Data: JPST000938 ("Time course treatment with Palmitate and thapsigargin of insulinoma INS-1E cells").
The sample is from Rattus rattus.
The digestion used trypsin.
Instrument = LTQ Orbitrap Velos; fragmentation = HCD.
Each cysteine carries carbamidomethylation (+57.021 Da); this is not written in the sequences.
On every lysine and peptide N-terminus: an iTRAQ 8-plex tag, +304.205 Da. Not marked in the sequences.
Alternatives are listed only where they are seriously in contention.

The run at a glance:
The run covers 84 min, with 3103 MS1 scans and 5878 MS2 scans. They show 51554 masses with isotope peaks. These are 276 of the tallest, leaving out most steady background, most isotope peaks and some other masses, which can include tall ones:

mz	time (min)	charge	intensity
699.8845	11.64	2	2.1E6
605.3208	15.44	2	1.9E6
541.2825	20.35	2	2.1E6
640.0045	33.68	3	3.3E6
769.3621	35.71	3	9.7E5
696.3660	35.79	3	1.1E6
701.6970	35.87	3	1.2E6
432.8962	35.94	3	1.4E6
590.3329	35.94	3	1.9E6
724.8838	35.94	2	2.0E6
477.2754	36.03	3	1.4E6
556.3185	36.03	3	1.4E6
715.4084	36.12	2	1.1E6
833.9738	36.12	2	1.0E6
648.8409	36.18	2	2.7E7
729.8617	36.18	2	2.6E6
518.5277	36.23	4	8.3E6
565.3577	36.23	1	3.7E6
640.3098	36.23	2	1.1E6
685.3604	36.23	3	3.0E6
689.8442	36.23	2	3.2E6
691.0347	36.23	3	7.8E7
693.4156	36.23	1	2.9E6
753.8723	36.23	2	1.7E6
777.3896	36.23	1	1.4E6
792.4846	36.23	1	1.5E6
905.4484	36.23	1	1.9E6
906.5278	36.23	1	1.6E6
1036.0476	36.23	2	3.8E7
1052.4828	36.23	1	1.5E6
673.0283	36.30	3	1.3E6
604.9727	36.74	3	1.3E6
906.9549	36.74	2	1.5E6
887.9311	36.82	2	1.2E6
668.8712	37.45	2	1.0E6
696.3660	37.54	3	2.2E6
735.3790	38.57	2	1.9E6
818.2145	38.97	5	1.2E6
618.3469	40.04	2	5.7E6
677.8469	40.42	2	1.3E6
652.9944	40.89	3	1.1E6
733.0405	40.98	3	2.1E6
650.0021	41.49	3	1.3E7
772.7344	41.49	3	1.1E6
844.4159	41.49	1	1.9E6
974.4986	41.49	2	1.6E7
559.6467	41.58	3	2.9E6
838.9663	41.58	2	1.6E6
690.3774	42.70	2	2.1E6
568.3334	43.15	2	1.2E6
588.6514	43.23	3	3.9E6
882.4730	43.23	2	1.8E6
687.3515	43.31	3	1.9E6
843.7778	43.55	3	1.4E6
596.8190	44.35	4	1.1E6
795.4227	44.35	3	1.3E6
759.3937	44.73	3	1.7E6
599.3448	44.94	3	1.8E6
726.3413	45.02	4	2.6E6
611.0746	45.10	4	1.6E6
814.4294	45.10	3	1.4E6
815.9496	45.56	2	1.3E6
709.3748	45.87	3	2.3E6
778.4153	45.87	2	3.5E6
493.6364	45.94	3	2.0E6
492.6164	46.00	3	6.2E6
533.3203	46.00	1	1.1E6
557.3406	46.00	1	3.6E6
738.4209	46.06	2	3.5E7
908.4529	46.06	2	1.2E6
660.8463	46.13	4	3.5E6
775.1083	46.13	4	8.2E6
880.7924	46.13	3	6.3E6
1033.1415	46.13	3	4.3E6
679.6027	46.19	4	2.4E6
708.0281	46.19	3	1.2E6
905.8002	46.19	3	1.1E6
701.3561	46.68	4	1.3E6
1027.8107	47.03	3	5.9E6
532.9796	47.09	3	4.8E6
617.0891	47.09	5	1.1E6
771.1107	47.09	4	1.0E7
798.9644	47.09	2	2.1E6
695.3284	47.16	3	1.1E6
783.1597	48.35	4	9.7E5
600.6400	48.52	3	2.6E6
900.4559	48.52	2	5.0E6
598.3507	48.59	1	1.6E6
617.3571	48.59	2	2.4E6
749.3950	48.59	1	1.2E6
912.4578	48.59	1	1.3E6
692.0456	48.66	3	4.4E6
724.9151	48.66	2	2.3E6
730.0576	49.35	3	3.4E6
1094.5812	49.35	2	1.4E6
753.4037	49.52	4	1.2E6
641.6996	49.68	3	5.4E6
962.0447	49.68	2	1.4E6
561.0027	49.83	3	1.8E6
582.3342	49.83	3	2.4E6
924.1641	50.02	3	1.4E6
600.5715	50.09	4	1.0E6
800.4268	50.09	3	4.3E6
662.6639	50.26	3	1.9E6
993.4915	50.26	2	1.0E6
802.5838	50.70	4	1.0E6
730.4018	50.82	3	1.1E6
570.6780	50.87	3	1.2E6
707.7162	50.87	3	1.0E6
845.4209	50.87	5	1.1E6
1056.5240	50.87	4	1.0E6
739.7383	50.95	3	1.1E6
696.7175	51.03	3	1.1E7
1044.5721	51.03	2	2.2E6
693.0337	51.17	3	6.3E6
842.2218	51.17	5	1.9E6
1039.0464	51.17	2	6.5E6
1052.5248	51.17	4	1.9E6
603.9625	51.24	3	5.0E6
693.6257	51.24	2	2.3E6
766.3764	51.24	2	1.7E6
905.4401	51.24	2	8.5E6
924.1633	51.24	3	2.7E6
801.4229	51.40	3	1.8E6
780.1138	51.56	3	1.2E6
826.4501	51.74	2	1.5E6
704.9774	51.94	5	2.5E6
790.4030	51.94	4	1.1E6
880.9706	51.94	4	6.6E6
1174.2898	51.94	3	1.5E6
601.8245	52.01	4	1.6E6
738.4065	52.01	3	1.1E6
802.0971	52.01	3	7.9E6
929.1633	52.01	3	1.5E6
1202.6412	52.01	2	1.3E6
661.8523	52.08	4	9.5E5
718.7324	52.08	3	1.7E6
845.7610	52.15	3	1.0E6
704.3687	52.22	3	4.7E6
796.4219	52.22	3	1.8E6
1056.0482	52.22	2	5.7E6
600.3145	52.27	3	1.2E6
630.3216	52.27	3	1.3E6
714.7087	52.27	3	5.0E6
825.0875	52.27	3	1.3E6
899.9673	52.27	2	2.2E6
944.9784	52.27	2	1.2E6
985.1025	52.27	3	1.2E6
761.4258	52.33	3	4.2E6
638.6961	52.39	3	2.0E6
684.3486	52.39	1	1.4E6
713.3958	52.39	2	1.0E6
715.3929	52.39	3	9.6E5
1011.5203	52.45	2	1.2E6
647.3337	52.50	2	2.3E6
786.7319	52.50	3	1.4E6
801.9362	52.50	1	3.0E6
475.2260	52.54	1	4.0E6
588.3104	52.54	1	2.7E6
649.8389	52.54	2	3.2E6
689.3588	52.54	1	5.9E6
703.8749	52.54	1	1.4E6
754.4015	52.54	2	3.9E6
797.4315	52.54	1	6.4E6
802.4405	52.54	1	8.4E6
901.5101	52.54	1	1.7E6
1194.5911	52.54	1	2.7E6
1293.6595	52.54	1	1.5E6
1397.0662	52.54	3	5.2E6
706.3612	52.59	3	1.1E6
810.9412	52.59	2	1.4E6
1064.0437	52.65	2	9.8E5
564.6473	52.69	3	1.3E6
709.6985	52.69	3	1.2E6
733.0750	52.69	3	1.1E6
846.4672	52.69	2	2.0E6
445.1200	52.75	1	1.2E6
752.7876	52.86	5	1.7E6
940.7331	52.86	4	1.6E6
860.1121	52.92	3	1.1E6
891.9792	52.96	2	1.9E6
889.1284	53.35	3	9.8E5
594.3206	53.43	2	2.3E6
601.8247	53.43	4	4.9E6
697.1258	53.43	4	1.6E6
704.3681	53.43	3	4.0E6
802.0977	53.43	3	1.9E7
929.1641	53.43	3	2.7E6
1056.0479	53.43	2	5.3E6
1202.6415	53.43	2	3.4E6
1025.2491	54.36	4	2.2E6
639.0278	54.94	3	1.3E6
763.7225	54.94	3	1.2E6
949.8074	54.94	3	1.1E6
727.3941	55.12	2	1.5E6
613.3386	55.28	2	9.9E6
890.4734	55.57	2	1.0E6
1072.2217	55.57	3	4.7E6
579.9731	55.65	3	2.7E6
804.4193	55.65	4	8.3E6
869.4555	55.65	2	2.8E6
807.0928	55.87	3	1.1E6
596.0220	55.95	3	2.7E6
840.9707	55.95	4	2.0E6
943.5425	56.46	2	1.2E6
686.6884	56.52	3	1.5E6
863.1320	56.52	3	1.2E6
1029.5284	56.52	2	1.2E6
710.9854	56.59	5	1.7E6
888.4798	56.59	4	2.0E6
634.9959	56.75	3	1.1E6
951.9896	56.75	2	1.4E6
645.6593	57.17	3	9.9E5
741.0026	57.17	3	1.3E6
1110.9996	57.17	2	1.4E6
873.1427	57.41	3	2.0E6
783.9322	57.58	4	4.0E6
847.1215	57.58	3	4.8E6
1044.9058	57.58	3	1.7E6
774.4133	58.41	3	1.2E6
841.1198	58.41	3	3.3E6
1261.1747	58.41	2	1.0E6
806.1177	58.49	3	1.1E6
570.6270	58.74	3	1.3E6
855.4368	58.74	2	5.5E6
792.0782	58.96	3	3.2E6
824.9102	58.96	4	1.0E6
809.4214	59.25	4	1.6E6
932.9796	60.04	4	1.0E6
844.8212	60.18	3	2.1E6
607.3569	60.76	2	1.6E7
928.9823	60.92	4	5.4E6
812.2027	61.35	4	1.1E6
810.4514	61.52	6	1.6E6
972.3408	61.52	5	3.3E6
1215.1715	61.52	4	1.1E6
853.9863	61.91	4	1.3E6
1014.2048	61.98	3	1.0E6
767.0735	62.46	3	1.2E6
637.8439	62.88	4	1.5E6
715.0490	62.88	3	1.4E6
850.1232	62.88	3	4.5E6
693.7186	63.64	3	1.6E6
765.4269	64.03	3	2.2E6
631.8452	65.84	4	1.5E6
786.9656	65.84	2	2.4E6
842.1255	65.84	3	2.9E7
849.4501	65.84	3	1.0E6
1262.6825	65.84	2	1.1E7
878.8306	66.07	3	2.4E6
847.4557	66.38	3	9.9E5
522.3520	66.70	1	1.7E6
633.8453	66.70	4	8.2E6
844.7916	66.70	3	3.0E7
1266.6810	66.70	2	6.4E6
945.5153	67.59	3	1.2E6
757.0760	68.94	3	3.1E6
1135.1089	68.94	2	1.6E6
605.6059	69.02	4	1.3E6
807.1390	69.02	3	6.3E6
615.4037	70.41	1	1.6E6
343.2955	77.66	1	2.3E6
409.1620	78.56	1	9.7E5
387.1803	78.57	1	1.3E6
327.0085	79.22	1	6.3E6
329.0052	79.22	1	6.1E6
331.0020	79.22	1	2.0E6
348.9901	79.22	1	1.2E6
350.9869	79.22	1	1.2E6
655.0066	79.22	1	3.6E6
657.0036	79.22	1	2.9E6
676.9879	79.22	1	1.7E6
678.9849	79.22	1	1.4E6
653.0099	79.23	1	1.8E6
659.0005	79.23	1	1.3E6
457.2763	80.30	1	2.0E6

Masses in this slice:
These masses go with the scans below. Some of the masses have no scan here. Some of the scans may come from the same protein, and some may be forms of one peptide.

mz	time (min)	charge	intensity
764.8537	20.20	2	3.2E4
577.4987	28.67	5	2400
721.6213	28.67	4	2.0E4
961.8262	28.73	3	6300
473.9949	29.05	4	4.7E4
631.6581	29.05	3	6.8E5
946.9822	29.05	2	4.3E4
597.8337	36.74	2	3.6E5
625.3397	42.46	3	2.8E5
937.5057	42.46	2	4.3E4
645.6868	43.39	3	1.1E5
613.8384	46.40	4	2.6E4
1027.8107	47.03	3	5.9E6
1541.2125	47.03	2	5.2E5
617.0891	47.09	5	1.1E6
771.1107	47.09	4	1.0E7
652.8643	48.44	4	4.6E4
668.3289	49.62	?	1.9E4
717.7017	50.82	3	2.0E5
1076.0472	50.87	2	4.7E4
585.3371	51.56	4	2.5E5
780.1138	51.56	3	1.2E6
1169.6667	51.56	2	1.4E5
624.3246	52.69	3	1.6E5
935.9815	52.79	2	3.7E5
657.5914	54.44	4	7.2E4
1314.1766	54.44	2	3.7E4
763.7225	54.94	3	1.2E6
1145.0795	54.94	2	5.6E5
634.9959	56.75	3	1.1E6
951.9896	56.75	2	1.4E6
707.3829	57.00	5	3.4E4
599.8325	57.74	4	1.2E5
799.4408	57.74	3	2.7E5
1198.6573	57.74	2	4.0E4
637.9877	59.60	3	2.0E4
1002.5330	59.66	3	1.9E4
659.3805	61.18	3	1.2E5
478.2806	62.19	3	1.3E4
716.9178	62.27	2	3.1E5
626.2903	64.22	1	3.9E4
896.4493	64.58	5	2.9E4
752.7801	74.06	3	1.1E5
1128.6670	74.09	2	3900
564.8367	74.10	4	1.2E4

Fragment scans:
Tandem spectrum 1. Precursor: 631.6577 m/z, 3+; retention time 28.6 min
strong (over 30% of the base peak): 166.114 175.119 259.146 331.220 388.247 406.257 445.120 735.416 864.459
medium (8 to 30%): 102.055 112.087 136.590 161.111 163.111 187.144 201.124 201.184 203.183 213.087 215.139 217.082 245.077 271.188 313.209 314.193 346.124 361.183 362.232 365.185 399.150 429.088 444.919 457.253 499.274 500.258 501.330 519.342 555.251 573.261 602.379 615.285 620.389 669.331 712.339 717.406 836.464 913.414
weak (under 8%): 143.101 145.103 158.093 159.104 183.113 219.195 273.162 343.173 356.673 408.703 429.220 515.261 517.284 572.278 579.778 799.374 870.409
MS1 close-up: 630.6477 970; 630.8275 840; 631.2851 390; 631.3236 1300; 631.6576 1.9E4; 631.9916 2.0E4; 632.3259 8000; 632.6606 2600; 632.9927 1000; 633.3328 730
Interpretation: TLTDEVNSPDADRR, probability 99%
From: SWI/SNF related, matrix associated, actin dependent regulator of chromatin, subfamily c, member 2 (Smarcc2, D4A510, Rattus norvegicus)
Assignments:
102.055	imm(E)
112.087	imm(R-NH3)
158.093	y1-NH3
166.114	y2(2+)
175.119	y1
187.144	internal LT-CO
213.087	internal PD
215.139	internal LT
217.082	internal TD
245.077	internal DE
259.146	y4(2+)
313.209	y2-H2O
314.193	y2-NH3
331.220	y2
343.173	internal ADR
346.124	internal TDE
356.673	y6-NH3(2+)
365.185	y6(2+)
399.150	internal PDAD
406.257	b1
408.703	y7(2+)
429.220	y3-NH3
499.274	y4-H2O
500.258	y4-NH3
501.330	b2-H2O
515.261	y9(2+)
517.284	y4
519.342	b2
555.251	internal PDADR
579.778	y10(2+)
602.379	b3-H2O
615.285	y5-NH3
620.389	b3
712.339	y6-NH3
717.406	b4-H2O
735.416	b4
799.374	y7-NH3
836.464	a5
864.459	b5
913.414	y8-NH3

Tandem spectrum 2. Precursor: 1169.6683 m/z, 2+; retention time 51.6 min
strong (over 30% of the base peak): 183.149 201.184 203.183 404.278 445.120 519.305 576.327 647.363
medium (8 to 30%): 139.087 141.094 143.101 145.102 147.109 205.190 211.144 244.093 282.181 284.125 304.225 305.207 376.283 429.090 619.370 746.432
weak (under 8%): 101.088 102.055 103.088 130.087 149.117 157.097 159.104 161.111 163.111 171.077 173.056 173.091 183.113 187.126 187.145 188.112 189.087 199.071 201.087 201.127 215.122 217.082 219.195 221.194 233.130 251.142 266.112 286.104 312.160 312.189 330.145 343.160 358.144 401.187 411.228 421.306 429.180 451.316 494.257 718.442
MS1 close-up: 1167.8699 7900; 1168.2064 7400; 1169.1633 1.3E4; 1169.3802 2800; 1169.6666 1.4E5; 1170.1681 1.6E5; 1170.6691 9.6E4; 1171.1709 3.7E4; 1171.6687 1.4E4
Interpretation: VDGAVISESTPIAETIK, probability 90%
From: Lamina-associated polypeptide 2, isoform beta (Tmpo, Q62733, Rattus norvegicus)
Assignments:
102.055	imm(E)
244.093	internal DGA
282.181	internal PIA
305.207	intact tag
312.189	internal TPI
343.160	internal DGAV
376.283	a1
404.278	b1
411.228	internal PIAE
451.316	y1
519.305	b2
576.327	b3
619.370	a4
647.363	b4
718.442	a5
746.432	b5

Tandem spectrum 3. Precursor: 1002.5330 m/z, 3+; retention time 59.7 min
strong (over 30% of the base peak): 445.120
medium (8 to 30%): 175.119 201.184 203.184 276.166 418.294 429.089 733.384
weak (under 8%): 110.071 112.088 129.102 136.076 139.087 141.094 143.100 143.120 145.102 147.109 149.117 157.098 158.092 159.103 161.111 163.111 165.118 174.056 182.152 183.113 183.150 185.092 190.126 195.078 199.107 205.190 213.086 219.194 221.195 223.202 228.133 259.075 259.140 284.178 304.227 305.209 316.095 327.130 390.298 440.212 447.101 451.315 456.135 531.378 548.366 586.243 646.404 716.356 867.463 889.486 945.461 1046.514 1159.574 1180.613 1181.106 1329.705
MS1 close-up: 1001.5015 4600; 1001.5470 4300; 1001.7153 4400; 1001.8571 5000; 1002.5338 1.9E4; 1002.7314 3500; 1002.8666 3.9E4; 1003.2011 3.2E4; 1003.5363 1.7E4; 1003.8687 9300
Interpretation: IIDENNLQREFGILTPDNLTETR, probability 99%
From: Ac2-233 (Igtp, Q7TPJ1, Rattus norvegicus)
Assignments:
112.088	imm(R-NH3)
158.092	y1-NH3
175.119	y1
259.140	y2-NH3
276.166	y2
305.209	intact tag
327.130	internal PDN
390.298	a1
418.294	b1
440.212	internal PDNL
531.378	b2
646.404	b3
716.356	y6-NH3
733.384	y6
867.463	b12(2+)
889.486	b5
945.461	y8
1046.514	y9
1159.574	y10
1180.613	y20(2+)
1181.106	y20(2+) M+1
1329.705	y12

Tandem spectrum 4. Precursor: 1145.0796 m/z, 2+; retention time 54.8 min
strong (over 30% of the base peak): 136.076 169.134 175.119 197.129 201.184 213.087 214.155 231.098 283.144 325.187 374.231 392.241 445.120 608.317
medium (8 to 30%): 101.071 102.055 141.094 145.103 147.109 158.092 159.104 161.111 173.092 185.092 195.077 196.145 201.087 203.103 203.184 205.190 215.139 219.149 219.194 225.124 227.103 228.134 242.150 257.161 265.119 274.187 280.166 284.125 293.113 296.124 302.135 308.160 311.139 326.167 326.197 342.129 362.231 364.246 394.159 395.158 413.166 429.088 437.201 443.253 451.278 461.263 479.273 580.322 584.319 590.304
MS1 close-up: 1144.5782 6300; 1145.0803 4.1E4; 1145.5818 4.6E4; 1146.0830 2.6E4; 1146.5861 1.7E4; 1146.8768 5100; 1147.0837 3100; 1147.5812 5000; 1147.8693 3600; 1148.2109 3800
Interpretation: SSEPVQLTEAETEYFVR, probability 90%
From: Coatomer subunit gamma-2 (Copg2, D4ABY2, Rattus norvegicus)
Assignments:
101.071	imm(Q)
102.055	imm(E)
136.076	imm(Y)
158.092	y1-NH3
175.119	y1
257.161	y2-NH3
274.187	y2
284.125	internal TEA-H2O
302.135	internal TEA
308.160	internal EPV-H2O
325.187	internal PVQ
326.167	internal EPV
364.246	a1
392.241	b1
394.159	internal TEY
451.278	a2
461.263	b2-H2O
479.273	b2
580.322	a3
584.319	y4
590.304	b3-H2O
608.317	b3

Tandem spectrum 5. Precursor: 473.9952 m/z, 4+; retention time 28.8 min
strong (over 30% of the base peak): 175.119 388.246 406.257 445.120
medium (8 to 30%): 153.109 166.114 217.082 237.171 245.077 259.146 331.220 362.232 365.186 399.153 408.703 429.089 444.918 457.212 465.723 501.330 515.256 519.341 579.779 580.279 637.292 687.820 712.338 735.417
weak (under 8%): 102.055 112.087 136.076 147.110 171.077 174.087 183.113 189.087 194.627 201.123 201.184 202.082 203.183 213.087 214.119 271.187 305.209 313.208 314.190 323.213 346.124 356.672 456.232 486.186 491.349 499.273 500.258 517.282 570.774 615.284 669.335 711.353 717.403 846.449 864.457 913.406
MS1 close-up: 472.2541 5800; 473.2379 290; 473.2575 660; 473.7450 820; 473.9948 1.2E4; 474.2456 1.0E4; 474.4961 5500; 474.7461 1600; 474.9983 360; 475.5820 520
The same neutral mass as scan 1, at another charge and at about the same time. Recurring here: that scan's y2, y2(2+), y4, y4(2+), y6(2+), y7(2+), y9(2+) and y10(2+).
Interpretation: TLTDEVNSPDADRR, probability 99%
From: SWI/SNF related, matrix associated, actin dependent regulator of chromatin, subfamily c, member 2 (Smarcc2, D4A510, Rattus norvegicus)
Assignments:
102.055	imm(E)
112.087	imm(R-NH3)
166.114	y2(2+)
174.087	internal NS-CO
175.119	y1
189.087	internal TD-CO
202.082	internal NS
213.087	internal PD
214.119	internal VN
217.082	internal TD
245.077	internal DE
259.146	y4(2+)
305.209	intact tag
313.208	y2-H2O
314.190	y2-NH3
331.220	y2
346.124	internal TDE
356.672	y6-NH3(2+)
365.186	y6(2+)
399.153	internal PDAD
406.257	b1
408.703	y7(2+)
457.212	y8-NH3(2+)
465.723	y8(2+)
491.349	a2
499.273	y4-H2O
500.258	y4-NH3
501.330	b2-H2O
515.256	y9(2+)
517.282	y4
519.341	b2
570.774	y10-H2O(2+)
579.779	y10(2+)
580.279	y10(2+) M+1
615.284	y5-NH3
637.292	y11(2+)
687.820	y12(2+)
711.353	y6-H2O
712.338	y6-NH3
717.403	b4-H2O
735.417	b4
846.449	b5-H2O
864.457	b5
913.406	y8-NH3

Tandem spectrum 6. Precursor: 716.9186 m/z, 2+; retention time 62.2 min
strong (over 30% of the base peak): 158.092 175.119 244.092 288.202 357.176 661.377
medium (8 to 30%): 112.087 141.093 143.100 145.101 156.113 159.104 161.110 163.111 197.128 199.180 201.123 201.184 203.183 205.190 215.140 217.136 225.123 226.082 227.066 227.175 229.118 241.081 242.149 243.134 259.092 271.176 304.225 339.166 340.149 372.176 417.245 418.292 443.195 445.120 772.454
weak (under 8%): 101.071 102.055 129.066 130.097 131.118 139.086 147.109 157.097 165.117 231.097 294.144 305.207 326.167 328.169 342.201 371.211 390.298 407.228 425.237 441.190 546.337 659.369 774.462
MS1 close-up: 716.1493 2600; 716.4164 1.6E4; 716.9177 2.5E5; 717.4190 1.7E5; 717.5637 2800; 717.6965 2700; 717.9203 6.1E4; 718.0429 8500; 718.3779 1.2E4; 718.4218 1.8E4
Interpretation: LQDLIEEIR, probability 99%
From: AP-1 complex subunit gamma (Ap1g2, A6KGZ0, Rattus norvegicus)
Assignments:
101.071	imm(Q)
102.055	imm(E)
112.087	imm(R-NH3)
158.092	y1-NH3
175.119	y1
271.176	y2-NH3
288.202	y2
305.207	intact tag
342.201	internal DLI
357.176	internal QDL
372.176	internal IEE
390.298	a1
417.245	y3
418.292	b1
659.369	y5
661.377	b3
772.454	y6
774.462	b4

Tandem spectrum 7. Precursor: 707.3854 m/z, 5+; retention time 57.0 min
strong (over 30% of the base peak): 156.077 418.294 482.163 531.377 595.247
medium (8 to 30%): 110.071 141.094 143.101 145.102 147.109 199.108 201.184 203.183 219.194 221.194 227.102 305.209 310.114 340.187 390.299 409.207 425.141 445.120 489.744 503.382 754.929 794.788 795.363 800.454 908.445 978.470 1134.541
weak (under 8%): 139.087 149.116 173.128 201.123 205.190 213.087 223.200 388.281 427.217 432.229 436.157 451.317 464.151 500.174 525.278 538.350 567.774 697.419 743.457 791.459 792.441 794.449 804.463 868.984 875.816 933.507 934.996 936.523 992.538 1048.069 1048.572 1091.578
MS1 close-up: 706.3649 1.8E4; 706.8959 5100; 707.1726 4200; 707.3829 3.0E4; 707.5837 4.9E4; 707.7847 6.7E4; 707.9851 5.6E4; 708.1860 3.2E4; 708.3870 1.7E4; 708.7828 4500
Interpretation: none found

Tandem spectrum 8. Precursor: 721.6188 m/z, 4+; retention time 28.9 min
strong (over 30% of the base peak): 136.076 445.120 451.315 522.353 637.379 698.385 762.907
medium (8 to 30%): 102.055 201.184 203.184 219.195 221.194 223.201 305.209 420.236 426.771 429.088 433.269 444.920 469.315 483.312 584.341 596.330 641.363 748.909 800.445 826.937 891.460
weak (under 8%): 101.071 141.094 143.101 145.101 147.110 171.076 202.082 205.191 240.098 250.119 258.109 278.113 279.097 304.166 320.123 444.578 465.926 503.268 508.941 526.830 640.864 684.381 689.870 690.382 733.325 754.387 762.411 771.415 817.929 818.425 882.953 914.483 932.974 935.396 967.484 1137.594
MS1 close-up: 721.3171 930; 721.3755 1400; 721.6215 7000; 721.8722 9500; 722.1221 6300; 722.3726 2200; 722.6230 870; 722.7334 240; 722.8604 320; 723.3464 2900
Interpretation: DKISDNNEQETSNYDAK, probability 90%
From: General transcription factor IIIC subunit 3 (Gtf3c3, D4A7Q9, Rattus norvegicus)
Assignments:
101.071	imm(Q)
102.055	imm(E)
136.076	imm(Y)
202.082	internal SN
240.098	internal EQ-H2O
250.119	internal NY-CO
258.109	internal EQ
278.113	internal NY
279.097	internal YD
305.209	intact tag
420.236	b1
426.771	b2(2+)
451.315	y1
483.312	b3(2+)
522.353	y2
526.830	b4(2+)
584.341	b5(2+)
637.379	y3
641.363	b6(2+)
689.870	b7-NH3(2+)
690.382	b7-NH3(2+) M+1
698.385	b7(2+)
754.387	b8-NH3(2+)
762.907	b8(2+)
800.445	y4
817.929	b9-H2O(2+)
818.425	b9-NH3(2+)
826.937	b9(2+)
891.460	b10(2+)
914.483	y5
932.974	b11-H2O(2+)

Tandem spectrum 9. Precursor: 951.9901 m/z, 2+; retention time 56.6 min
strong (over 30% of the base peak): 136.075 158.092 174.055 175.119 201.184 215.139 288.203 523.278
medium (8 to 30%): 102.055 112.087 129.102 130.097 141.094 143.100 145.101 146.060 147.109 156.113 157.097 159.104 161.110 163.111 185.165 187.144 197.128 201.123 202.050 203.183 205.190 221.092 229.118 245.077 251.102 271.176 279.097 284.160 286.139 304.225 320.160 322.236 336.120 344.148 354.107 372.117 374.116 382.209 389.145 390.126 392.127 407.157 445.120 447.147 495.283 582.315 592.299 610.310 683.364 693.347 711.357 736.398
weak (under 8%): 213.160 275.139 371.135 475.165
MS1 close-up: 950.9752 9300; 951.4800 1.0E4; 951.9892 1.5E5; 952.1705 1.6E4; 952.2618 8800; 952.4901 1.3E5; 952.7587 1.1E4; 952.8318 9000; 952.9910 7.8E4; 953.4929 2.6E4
Interpretation: W(diox)STLVEDYGVELR, probability 90%
From: 26S proteasome non-ATPase regulatory subunit 12 (Psmd12, Q5XIC6, Rattus norvegicus)
Assignments:
102.055	imm(E)
112.087	imm(R-NH3)
136.075	imm(Y)
158.092	y1-NH3
175.119	y1
271.176	y2-NH3
286.139	internal GVE
288.203	y2
320.160	internal YGV
336.120	internal DYG
344.148	internal VED
495.283	a1
523.278	b1
582.315	a2
592.299	b2-H2O
610.310	b2
683.364	a3
693.347	b3-H2O
711.357	b3
736.398	y6

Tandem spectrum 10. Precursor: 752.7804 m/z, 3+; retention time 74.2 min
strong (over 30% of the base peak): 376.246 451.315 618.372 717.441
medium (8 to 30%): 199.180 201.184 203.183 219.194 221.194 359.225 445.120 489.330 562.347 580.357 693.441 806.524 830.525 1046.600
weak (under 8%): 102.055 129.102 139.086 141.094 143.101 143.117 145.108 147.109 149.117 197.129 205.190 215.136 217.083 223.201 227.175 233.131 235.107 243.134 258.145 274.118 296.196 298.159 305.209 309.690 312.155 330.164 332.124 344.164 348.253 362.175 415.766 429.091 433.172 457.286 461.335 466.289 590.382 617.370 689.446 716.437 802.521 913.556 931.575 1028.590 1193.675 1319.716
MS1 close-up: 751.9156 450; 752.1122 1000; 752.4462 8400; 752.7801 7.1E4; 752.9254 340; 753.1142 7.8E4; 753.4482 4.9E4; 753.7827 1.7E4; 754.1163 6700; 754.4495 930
Interpretation: ALEVITDFSGIILEK, probability 99%
From: General transcription factor IIIC subunit 3 (Gtf3c3, D4A7Q9, Rattus norvegicus)
Assignments:
102.055	imm(E)
197.129	internal IT-H2O
199.180	internal II-CO
215.136	internal IT
217.083	internal TD
227.175	internal II
235.107	internal FS
243.134	internal LE
258.145	internal SGI
305.209	intact tag
312.155	internal ITD-H2O
330.164	internal ITD
348.253	a1
376.246	b1
451.315	y1
461.335	a2
489.330	b2
562.347	y2-H2O
580.357	y2
590.382	a3
618.372	b3
689.446	a4
693.441	y3
717.441	b4
802.521	a5
806.524	y4
830.525	b5
913.556	b6-H2O
931.575	b6
1028.590	b7-H2O
1046.600	b7
1193.675	b8
1319.716	b10-H2O

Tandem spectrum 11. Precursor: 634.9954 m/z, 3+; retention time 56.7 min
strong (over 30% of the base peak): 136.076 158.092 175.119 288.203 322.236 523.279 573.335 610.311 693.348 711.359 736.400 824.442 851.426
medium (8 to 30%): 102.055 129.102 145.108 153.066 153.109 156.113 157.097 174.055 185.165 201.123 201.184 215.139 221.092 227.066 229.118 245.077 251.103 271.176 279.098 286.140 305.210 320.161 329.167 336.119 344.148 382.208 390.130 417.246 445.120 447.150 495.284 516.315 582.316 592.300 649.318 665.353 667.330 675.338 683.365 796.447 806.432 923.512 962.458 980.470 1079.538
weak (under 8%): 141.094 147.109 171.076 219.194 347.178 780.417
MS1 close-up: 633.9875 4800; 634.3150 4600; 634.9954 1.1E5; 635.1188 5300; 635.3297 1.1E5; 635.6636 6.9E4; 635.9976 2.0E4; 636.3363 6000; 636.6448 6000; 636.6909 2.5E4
Same neutral mass as scan 9, in a different charge state and at about the same time. The peaks in common include scan 9's b1, b2, b3, y1, y2 and y6.
Interpretation: W(diox)STLVEDYGVELR, probability 90%
From: 26S proteasome non-ATPase regulatory subunit 12 (Psmd12, Q5XIC6, Rattus norvegicus)
Assignments:
102.055	imm(E)
129.102	internal GV-CO
136.076	imm(Y)
157.097	internal GV
158.092	y1-NH3
175.119	y1
201.123	internal VE-CO
215.139	internal TL
221.092	internal YG
227.066	internal ED-H2O
229.118	internal VE
245.077	internal ED
251.103	internal DY-CO
271.176	y2-NH3
279.098	internal DY
286.140	internal GVE
288.203	y2
305.210	intact tag
320.161	internal YGV
336.119	internal DYG
344.148	internal VED
417.246	y3
495.284	a1
516.315	y4
523.279	b1
573.335	y5
582.316	a2
592.300	b2-H2O
610.311	b2
683.365	a3
693.348	b3-H2O
711.359	b3
736.400	y6
796.447	a4
806.432	b4-H2O
824.442	b4
851.426	y7
923.512	b5
962.458	y8-H2O
980.470	y8
1079.538	y9

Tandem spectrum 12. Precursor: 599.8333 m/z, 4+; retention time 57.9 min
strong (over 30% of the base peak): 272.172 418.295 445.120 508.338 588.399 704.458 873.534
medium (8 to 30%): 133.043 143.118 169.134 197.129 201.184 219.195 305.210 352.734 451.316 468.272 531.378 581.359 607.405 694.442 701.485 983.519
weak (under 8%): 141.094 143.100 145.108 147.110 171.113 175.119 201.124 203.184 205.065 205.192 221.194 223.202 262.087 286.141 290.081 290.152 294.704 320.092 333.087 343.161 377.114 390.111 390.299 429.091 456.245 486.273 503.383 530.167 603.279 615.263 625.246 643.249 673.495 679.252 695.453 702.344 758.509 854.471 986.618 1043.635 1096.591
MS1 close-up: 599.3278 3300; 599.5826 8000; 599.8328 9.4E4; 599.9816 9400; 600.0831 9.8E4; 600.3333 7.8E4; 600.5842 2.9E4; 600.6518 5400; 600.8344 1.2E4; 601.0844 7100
Interpretation: ILGLGDLGCN(deam)GM(ox)GIPVGK, probability 90%
From: NADP-dependent malic enzyme (Me1, P13697, Rattus norvegicus)
Assignments:
133.043	imm(C(cam))
143.118	internal LG-CO
169.134	internal PV-CO
171.113	internal LG
197.129	internal PV
205.065	internal GM(ox)
262.087	internal GM(ox)G
286.141	internal LGD
305.210	intact tag
320.092	internal N(deam)GM(ox)
333.087	internal GCN(deam)
343.161	internal GLGD
352.734	y4(2+)
377.114	internal N(deam)GM(ox)G
390.111	internal GCN(deam)G
390.299	a1
418.295	b1
451.316	y1
503.383	a2
508.338	y2
531.378	b2
588.399	b3
607.405	y3
673.495	a4
701.485	b4
704.458	y4
758.509	b5
873.534	b6
986.618	b7
1043.635	b8

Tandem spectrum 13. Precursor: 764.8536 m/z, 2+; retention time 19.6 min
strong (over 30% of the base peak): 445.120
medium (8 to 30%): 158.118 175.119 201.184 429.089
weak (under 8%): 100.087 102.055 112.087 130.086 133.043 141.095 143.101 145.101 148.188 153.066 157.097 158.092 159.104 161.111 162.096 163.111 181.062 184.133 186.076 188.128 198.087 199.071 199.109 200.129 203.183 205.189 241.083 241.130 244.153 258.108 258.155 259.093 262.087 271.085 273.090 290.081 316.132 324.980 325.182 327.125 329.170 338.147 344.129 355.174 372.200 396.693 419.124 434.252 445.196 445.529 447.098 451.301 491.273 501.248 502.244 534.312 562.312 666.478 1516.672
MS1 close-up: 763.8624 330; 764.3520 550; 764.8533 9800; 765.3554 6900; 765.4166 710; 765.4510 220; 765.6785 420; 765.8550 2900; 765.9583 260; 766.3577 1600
Interpretation: no peptide assigned

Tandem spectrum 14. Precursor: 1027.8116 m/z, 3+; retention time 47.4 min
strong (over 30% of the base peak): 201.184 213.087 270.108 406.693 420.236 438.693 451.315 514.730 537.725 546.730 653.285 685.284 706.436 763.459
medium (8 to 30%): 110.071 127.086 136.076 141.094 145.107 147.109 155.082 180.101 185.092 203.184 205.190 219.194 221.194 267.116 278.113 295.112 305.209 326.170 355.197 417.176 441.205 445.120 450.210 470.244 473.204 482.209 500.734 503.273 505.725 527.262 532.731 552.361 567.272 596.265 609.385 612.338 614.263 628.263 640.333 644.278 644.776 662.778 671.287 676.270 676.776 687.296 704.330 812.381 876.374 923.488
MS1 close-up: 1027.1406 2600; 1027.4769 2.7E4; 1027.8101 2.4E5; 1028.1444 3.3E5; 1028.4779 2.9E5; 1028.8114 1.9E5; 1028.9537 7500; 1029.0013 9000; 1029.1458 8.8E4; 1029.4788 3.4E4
Interpretation: DM(ox)HGDSEYNIM(ox)FGPDICGPGTK, probability 99%
From: Calreticulin (Calr, P18418, Rattus norvegicus)
Assignments:
110.071	imm(H)
127.086	internal GP-CO
136.076	imm(Y)
155.082	internal GP
185.092	internal PD-CO
213.087	internal PD
267.116	internal M(ox)F-CO
270.108	internal GPD
278.113	internal YN
295.112	internal M(ox)F
305.209	intact tag
326.170	internal PDI
417.176	internal FGPD
420.236	b1
438.693	b5(2+)
451.315	y1
473.204	b6-H2O(2+)
482.209	b6(2+)
503.273	b2-CH4SO
537.725	b7-H2O(2+)
546.730	b7(2+)
552.361	y2
567.272	b2
609.385	y3
628.263	b8(2+)
640.333	b3-CH4SO
676.270	b9-H2O(2+)
676.776	b9-NH3(2+)
685.284	b9(2+)
704.330	b3
706.436	y4
763.459	y5
812.381	b5-CH4SO
876.374	b5
923.488	y6

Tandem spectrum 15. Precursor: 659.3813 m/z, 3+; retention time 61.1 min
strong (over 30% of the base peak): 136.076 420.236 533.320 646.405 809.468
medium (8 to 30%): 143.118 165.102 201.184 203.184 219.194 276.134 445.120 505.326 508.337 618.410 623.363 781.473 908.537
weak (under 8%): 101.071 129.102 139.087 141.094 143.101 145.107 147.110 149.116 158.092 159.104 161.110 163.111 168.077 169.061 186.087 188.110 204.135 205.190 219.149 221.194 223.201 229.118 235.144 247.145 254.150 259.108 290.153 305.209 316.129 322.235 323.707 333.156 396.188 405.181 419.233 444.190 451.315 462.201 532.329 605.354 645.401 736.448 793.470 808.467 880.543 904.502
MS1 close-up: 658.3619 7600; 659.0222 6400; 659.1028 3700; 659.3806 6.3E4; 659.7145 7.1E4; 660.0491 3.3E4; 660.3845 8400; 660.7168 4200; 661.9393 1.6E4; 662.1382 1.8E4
Interpretation: DILYVFQGIDGK, probability 99%
From: Tubulin gamma complex component 3 (Tubgcp3, A0A8I6GLP6, Rattus norvegicus)
Assignments:
101.071	imm(Q)
136.076	imm(Y)
158.092	internal QG-CO
186.087	internal QG
219.149	internal VF-CO
229.118	internal ID
247.145	internal VF
276.134	internal FQ
305.209	intact tag
333.156	internal FQG
420.236	b1
451.315	y1
505.326	a2
508.337	y2
533.320	b2
605.354	y3-H2O
618.410	a3
623.363	y3
646.405	b3
736.448	y4
781.473	a4
793.470	y5
809.468	b4
880.543	a5
904.502	y6-NH3
908.537	b5

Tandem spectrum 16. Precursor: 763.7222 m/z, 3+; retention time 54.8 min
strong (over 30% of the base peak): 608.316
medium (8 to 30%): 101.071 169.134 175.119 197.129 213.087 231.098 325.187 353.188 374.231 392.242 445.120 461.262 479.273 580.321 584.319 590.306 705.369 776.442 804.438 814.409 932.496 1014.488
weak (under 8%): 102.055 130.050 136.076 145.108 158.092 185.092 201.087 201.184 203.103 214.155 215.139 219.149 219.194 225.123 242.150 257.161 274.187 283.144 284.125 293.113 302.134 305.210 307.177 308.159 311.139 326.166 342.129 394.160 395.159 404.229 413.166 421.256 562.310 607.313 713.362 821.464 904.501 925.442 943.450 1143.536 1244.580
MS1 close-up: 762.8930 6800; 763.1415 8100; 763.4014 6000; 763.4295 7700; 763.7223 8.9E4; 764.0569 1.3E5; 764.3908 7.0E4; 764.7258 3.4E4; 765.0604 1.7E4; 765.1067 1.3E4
The same neutral mass as scan 4, in a different charge state and at about the same time. Shared peaks include that scan's b1, b2, b3, y1, y2 and y4.
Interpretation: SSEPVQLTEAETEYFVR, probability 99%
From: Coatomer subunit gamma-2 (Copg2, D4ABY2, Rattus norvegicus)
Assignments:
101.071	imm(Q)
102.055	imm(E)
136.076	imm(Y)
158.092	y1-NH3
169.134	internal PV-CO
175.119	y1
197.129	internal PV
201.087	internal EA
203.103	internal TE-CO
213.087	internal TE-H2O
214.155	internal QL-CO
215.139	internal LT
231.098	internal TE
242.150	internal QL
257.161	y2-NH3
274.187	y2
283.144	internal YF-CO
284.125	internal TEA-H2O
293.113	internal EY
302.134	internal TEA
305.210	intact tag
308.159	internal EPV-H2O
311.139	internal YF
325.187	internal PVQ
326.166	internal EPV
392.242	b1
394.160	internal TEY
404.229	y3-NH3
421.256	y3
461.262	b2-H2O
479.273	b2
580.321	a3
584.319	y4
590.306	b3-H2O
608.316	b3
705.369	b4
713.362	y5
776.442	a5
804.438	b5
814.409	y6
904.501	a6
925.442	y7-H2O
932.496	b6
943.450	y7
1014.488	y8
1143.536	y9
1244.580	y10

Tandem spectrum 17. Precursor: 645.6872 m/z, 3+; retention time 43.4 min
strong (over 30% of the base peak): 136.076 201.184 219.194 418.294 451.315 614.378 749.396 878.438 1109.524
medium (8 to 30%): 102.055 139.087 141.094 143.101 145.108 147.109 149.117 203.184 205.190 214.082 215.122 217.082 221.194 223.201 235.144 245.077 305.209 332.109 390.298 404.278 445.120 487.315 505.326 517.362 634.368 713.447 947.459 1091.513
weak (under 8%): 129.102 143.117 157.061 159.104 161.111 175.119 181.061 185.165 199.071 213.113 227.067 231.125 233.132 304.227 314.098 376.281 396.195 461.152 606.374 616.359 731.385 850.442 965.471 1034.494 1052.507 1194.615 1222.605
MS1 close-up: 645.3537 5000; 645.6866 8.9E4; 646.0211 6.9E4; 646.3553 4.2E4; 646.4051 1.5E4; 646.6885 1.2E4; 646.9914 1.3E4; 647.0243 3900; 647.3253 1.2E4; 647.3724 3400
Interpretation: ISEDESSGLVYK, probability 99%
From: Similar to CG31653-PA, isoform CRA_a (Bltp3b, A6IFS5, Rattus norvegicus)
Assignments:
102.055	imm(E)
136.076	imm(Y)
199.071	internal SE-H2O
217.082	internal SE
227.067	internal ED-H2O
245.077	internal ED
305.209	intact tag
314.098	internal SED-H2O
332.109	internal SED
390.298	a1
418.294	b1
451.315	y1
461.152	internal SEDE
487.315	b2-H2O
505.326	b2
606.374	a3
614.378	y2
616.359	b3-H2O
634.368	b3
713.447	y3
731.385	b4-H2O
749.396	b4
850.442	a5
878.438	b5
947.459	b6-H2O
965.471	b6
1034.494	b7-H2O
1052.507	b7
1091.513	b8-H2O
1109.524	b8
1194.615	a9
1222.605	b9

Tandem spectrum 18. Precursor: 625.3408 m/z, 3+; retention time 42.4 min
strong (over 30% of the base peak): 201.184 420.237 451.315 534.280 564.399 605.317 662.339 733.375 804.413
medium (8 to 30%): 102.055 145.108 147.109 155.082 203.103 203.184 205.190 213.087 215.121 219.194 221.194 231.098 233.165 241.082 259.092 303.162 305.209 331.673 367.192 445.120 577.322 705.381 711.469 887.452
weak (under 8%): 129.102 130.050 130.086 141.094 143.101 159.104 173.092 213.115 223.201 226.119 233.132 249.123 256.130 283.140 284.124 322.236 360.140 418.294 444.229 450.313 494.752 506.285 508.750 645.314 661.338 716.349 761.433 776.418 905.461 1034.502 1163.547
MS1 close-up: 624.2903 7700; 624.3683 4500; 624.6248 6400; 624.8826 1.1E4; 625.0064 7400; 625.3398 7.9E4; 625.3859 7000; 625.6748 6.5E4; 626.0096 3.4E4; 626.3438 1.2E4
Interpretation: DNAGAATEEFIK, probability 99%
From: Fructose-bisphosphate aldolase C (Aldoc, P09117, Rattus norvegicus)
Assignments:
102.055	imm(E)
155.082	internal AT-H2O
173.092	internal AT
203.103	internal TE-CO
213.087	internal TE-H2O
231.098	internal TE
241.082	internal EE-H2O
259.092	internal EE
305.209	intact tag
360.140	internal TEE
420.237	b1
451.315	y1
506.285	a2
534.280	b2
564.399	y2
577.322	a3
605.317	b3
645.314	b4-NH3
662.339	b4
705.381	a5
711.469	y3
716.349	b5-NH3
733.375	b5
776.418	a6
804.413	b6
887.452	b7-H2O
905.461	b7
1034.502	b8
1163.547	b9

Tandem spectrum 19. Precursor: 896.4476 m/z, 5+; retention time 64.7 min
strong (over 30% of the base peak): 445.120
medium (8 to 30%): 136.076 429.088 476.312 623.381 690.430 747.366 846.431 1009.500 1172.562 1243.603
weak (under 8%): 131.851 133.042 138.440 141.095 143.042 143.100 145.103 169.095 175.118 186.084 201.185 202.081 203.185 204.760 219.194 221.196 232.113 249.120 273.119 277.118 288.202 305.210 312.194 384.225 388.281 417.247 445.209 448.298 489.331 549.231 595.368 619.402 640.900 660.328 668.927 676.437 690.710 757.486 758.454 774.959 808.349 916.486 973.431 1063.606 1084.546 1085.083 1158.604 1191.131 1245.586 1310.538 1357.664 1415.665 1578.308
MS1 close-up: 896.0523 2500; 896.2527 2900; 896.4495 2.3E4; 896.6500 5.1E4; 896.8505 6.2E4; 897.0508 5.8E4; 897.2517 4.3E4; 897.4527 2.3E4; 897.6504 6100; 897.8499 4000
Interpretation: unassigned

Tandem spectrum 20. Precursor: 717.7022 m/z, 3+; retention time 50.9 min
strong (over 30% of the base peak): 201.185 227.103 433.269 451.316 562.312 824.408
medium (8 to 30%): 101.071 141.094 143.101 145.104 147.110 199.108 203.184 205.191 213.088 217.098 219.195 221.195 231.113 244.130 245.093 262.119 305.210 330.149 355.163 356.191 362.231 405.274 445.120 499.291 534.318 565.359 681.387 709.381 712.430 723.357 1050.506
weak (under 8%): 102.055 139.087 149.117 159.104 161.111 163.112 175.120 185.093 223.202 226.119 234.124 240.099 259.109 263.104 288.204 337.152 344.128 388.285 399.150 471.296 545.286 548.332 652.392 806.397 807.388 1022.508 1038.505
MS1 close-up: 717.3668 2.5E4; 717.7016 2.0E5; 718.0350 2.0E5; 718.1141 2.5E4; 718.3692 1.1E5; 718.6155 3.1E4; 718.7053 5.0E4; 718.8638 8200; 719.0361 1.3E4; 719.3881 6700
Interpretation: QEFDPEQFNFNK, probability 99%
From: GDP-D-glucose phosphorylase 1 (Gdpgp1, A0A8I5Y6P3, Rattus norvegicus)
Assignments:
101.071	imm(Q)
102.055	imm(E)
305.210	intact tag
337.152	internal PEQ-H2O
355.163	internal PEQ
405.274	a1
433.269	b1
451.316	y1
534.318	a2
545.286	b2-NH3
548.332	y2-NH3
562.312	b2
565.359	y2
681.387	a3
709.381	b3
712.430	y3
806.397	b4-H2O
807.388	b4-NH3
824.408	b4
1022.508	a6
1050.506	b6

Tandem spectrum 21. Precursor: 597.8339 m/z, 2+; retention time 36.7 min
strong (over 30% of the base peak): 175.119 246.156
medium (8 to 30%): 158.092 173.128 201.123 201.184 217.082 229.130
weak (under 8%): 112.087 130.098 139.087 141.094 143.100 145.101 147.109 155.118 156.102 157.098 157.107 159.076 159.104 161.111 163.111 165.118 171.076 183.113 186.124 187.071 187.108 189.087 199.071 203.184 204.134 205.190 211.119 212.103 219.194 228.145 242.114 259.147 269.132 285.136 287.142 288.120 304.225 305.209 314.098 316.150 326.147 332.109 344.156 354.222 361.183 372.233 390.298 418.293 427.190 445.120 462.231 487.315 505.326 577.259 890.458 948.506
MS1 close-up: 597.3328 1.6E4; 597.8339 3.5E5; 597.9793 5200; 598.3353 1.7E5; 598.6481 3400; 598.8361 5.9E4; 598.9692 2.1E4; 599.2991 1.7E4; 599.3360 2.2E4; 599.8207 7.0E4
Interpretation: LSLDTDAR, probability 99%
From: SAFB-like transcription modulator (Sltm, A0A0G2K904, Rattus norvegicus)
Assignments:
112.087	imm(R-NH3)
157.107	y1-H2O
158.092	y1-NH3
159.076	internal DA-CO
173.128	internal SL-CO
175.119	y1
183.113	internal SL-H2O
187.071	internal DA
189.087	internal DT-CO
199.071	internal DT-H2O
201.123	internal SL
217.082	internal DT
228.145	y2-H2O
229.130	y2-NH3
246.156	y2
288.120	internal TDA
305.209	intact tag
314.098	internal DTD-H2O
316.150	internal SLD
332.109	internal DTD
344.156	y3-NH3
361.183	y3
390.298	a1
418.293	b1
462.231	y4
487.315	b2-H2O
505.326	b2
577.259	y5

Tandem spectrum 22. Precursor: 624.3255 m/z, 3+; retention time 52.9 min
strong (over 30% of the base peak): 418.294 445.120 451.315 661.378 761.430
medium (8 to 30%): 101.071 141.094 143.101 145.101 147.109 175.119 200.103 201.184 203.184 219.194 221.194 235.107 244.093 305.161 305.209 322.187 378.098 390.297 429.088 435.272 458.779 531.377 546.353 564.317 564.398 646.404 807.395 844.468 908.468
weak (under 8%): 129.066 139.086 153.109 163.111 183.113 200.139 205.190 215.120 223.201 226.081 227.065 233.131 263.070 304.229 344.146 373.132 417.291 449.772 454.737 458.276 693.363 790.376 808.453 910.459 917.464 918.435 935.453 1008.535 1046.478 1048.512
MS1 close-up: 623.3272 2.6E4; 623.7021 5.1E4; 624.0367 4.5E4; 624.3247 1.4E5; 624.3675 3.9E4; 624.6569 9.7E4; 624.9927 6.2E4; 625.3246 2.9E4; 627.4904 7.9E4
Interpretation: IQDFQQNEELFR, probability 99%
From: Phytanoyl-CoA dioxygenase, peroxisomal (Phyh, P57093, Rattus norvegicus)
Assignments:
101.071	imm(Q)
175.119	y1
305.161	y2-NH3
305.209	intact tag
322.187	y2
373.132	internal NEE
390.297	a1
418.294	b1
435.272	y3
546.353	b2
564.317	y4
661.378	b3
693.363	y5
790.376	y6-NH3
807.395	y6
808.453	b4
917.464	y7-H2O
918.435	y7-NH3
935.453	y7
1046.478	y8-NH3

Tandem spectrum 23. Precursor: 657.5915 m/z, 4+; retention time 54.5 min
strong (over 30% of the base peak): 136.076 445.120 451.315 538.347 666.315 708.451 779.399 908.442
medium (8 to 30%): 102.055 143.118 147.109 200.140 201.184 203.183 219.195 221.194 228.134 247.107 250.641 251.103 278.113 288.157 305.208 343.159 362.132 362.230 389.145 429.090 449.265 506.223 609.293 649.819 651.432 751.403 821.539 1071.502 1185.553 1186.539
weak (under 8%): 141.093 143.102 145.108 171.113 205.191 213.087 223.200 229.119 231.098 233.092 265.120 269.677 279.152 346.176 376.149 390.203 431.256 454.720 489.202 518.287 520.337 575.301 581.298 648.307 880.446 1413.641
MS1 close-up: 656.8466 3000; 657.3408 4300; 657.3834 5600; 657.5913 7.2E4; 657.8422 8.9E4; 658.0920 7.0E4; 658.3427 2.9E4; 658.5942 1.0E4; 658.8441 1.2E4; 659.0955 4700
Interpretation: GSCGLEYNLDYTELGLSK, probability 99%
From: Store-operated calcium entry-associated regulatory factor (Saraf, Q6AYN2, Rattus norvegicus)
Assignments:
102.055	imm(E)
136.076	imm(Y)
143.118	internal GL-CO
171.113	internal GL
200.140	internal NL-CO
213.087	internal TE-H2O
228.134	internal NL
229.119	internal LD
231.098	internal TE
247.107	internal YT-H2O
265.120	internal YT
269.677	y2(2+)
278.113	internal YN
305.208	intact tag
343.159	internal NLD
362.230	b1
431.256	b2-H2O
449.265	b2
451.315	y1
506.223	internal YNLD
520.337	y2-H2O
538.347	y2
581.298	a3
609.293	b3
648.307	b4-H2O
651.432	y3
666.315	b4
708.451	y4
751.403	a5
779.399	b5
821.539	y5
880.446	a6
908.442	b6
1071.502	b7
1185.553	b8
1186.539	b8 M+1
1413.641	b10

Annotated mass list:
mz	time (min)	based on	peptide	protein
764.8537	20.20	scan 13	unassigned	-
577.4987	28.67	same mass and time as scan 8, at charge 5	DKISDNNEQETSNYDAK	Gtf3c3
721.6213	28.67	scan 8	DKISDNNEQETSNYDAK	Gtf3c3
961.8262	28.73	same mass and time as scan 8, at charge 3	DKISDNNEQETSNYDAK	Gtf3c3
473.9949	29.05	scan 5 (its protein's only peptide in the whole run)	TLTDEVNSPDADRR	Smarcc2 (rests on one peptide)
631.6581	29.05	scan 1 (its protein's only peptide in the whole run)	TLTDEVNSPDADRR	Smarcc2 (rests on one peptide)
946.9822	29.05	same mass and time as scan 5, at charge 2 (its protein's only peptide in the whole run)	TLTDEVNSPDADRR	Smarcc2 (rests on one peptide)
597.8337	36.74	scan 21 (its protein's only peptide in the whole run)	LSLDTDAR	Sltm (rests on one peptide)
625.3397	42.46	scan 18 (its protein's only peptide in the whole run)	DNAGAATEEFIK	Aldoc (rests on one peptide)
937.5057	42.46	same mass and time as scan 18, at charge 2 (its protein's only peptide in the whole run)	DNAGAATEEFIK	Aldoc (rests on one peptide)
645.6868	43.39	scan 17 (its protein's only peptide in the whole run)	ISEDESSGLVYK	Bltp3b (rests on one peptide)
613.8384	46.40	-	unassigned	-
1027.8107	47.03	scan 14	DM(ox)HGDSEYNIM(ox)FGPDICGPGTK	Calr
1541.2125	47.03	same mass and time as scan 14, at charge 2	DM(ox)HGDSEYNIM(ox)FGPDICGPGTK	Calr
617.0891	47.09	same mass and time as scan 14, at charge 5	DM(ox)HGDSEYNIM(ox)FGPDICGPGTK	Calr
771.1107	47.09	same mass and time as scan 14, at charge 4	DM(ox)HGDSEYNIM(ox)FGPDICGPGTK	Calr
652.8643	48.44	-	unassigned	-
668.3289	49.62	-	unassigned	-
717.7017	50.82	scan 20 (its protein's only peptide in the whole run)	QEFDPEQFNFNK	Gdpgp1 (rests on one peptide)
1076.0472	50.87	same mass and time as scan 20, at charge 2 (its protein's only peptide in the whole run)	QEFDPEQFNFNK	Gdpgp1 (rests on one peptide)
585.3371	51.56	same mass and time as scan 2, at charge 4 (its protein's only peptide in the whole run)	VDGAVISESTPIAETIK	Tmpo (rests on one peptide)
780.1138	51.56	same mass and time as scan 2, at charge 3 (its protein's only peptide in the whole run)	VDGAVISESTPIAETIK	Tmpo (rests on one peptide)
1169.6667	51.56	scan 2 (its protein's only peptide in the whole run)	VDGAVISESTPIAETIK	Tmpo (rests on one peptide)
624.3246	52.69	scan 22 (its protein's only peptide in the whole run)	IQDFQQNEELFR	Phyh (rests on one peptide)
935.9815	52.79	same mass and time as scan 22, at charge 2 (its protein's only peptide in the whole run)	IQDFQQNEELFR	Phyh (rests on one peptide)
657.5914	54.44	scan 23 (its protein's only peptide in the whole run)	GSCGLEYNLDYTELGLSK	Saraf (rests on one peptide)
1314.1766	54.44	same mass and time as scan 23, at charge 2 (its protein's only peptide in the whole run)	GSCGLEYNLDYTELGLSK	Saraf (rests on one peptide)
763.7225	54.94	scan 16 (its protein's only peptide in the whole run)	SSEPVQLTEAETEYFVR	Copg2 (rests on one peptide)
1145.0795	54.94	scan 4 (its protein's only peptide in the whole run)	SSEPVQLTEAETEYFVR	Copg2 (rests on one peptide)
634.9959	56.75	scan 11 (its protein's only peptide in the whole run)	W(diox)STLVEDYGVELR	Psmd12 (rests on one peptide)
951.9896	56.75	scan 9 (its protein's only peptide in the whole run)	W(diox)STLVEDYGVELR	Psmd12 (rests on one peptide)
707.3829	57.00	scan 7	unassigned	-
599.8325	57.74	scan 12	ILGLGDLGCN(deam)GM(ox)GIPVGK	Me1
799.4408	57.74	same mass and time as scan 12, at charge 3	ILGLGDLGCN(deam)GM(ox)GIPVGK	Me1
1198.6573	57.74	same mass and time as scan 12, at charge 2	ILGLGDLGCN(deam)GM(ox)GIPVGK	Me1
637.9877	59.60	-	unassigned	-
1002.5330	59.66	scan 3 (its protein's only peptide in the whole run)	IIDENNLQREFGILTPDNLTETR	Igtp (rests on one peptide)
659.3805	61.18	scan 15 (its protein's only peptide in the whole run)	DILYVFQGIDGK	Tubgcp3 (rests on one peptide)
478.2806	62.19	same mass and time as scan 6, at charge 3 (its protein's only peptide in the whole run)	LQDLIEEIR	Ap1g2 (rests on one peptide)
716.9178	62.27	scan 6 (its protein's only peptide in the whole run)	LQDLIEEIR	Ap1g2 (rests on one peptide)
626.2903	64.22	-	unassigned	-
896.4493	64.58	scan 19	unassigned	-
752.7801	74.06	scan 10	ALEVITDFSGIILEK	Gtf3c3
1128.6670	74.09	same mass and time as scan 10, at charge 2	ALEVITDFSGIILEK	Gtf3c3
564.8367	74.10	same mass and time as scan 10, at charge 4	ALEVITDFSGIILEK	Gtf3c3

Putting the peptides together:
- Scans 8 and 10: 2 peptides of General transcription factor IIIC subunit 3 (Gtf3c3, D4A7Q9, Rattus norvegicus). These scans cover residues 342-356 and 591-607 of its 883 residues.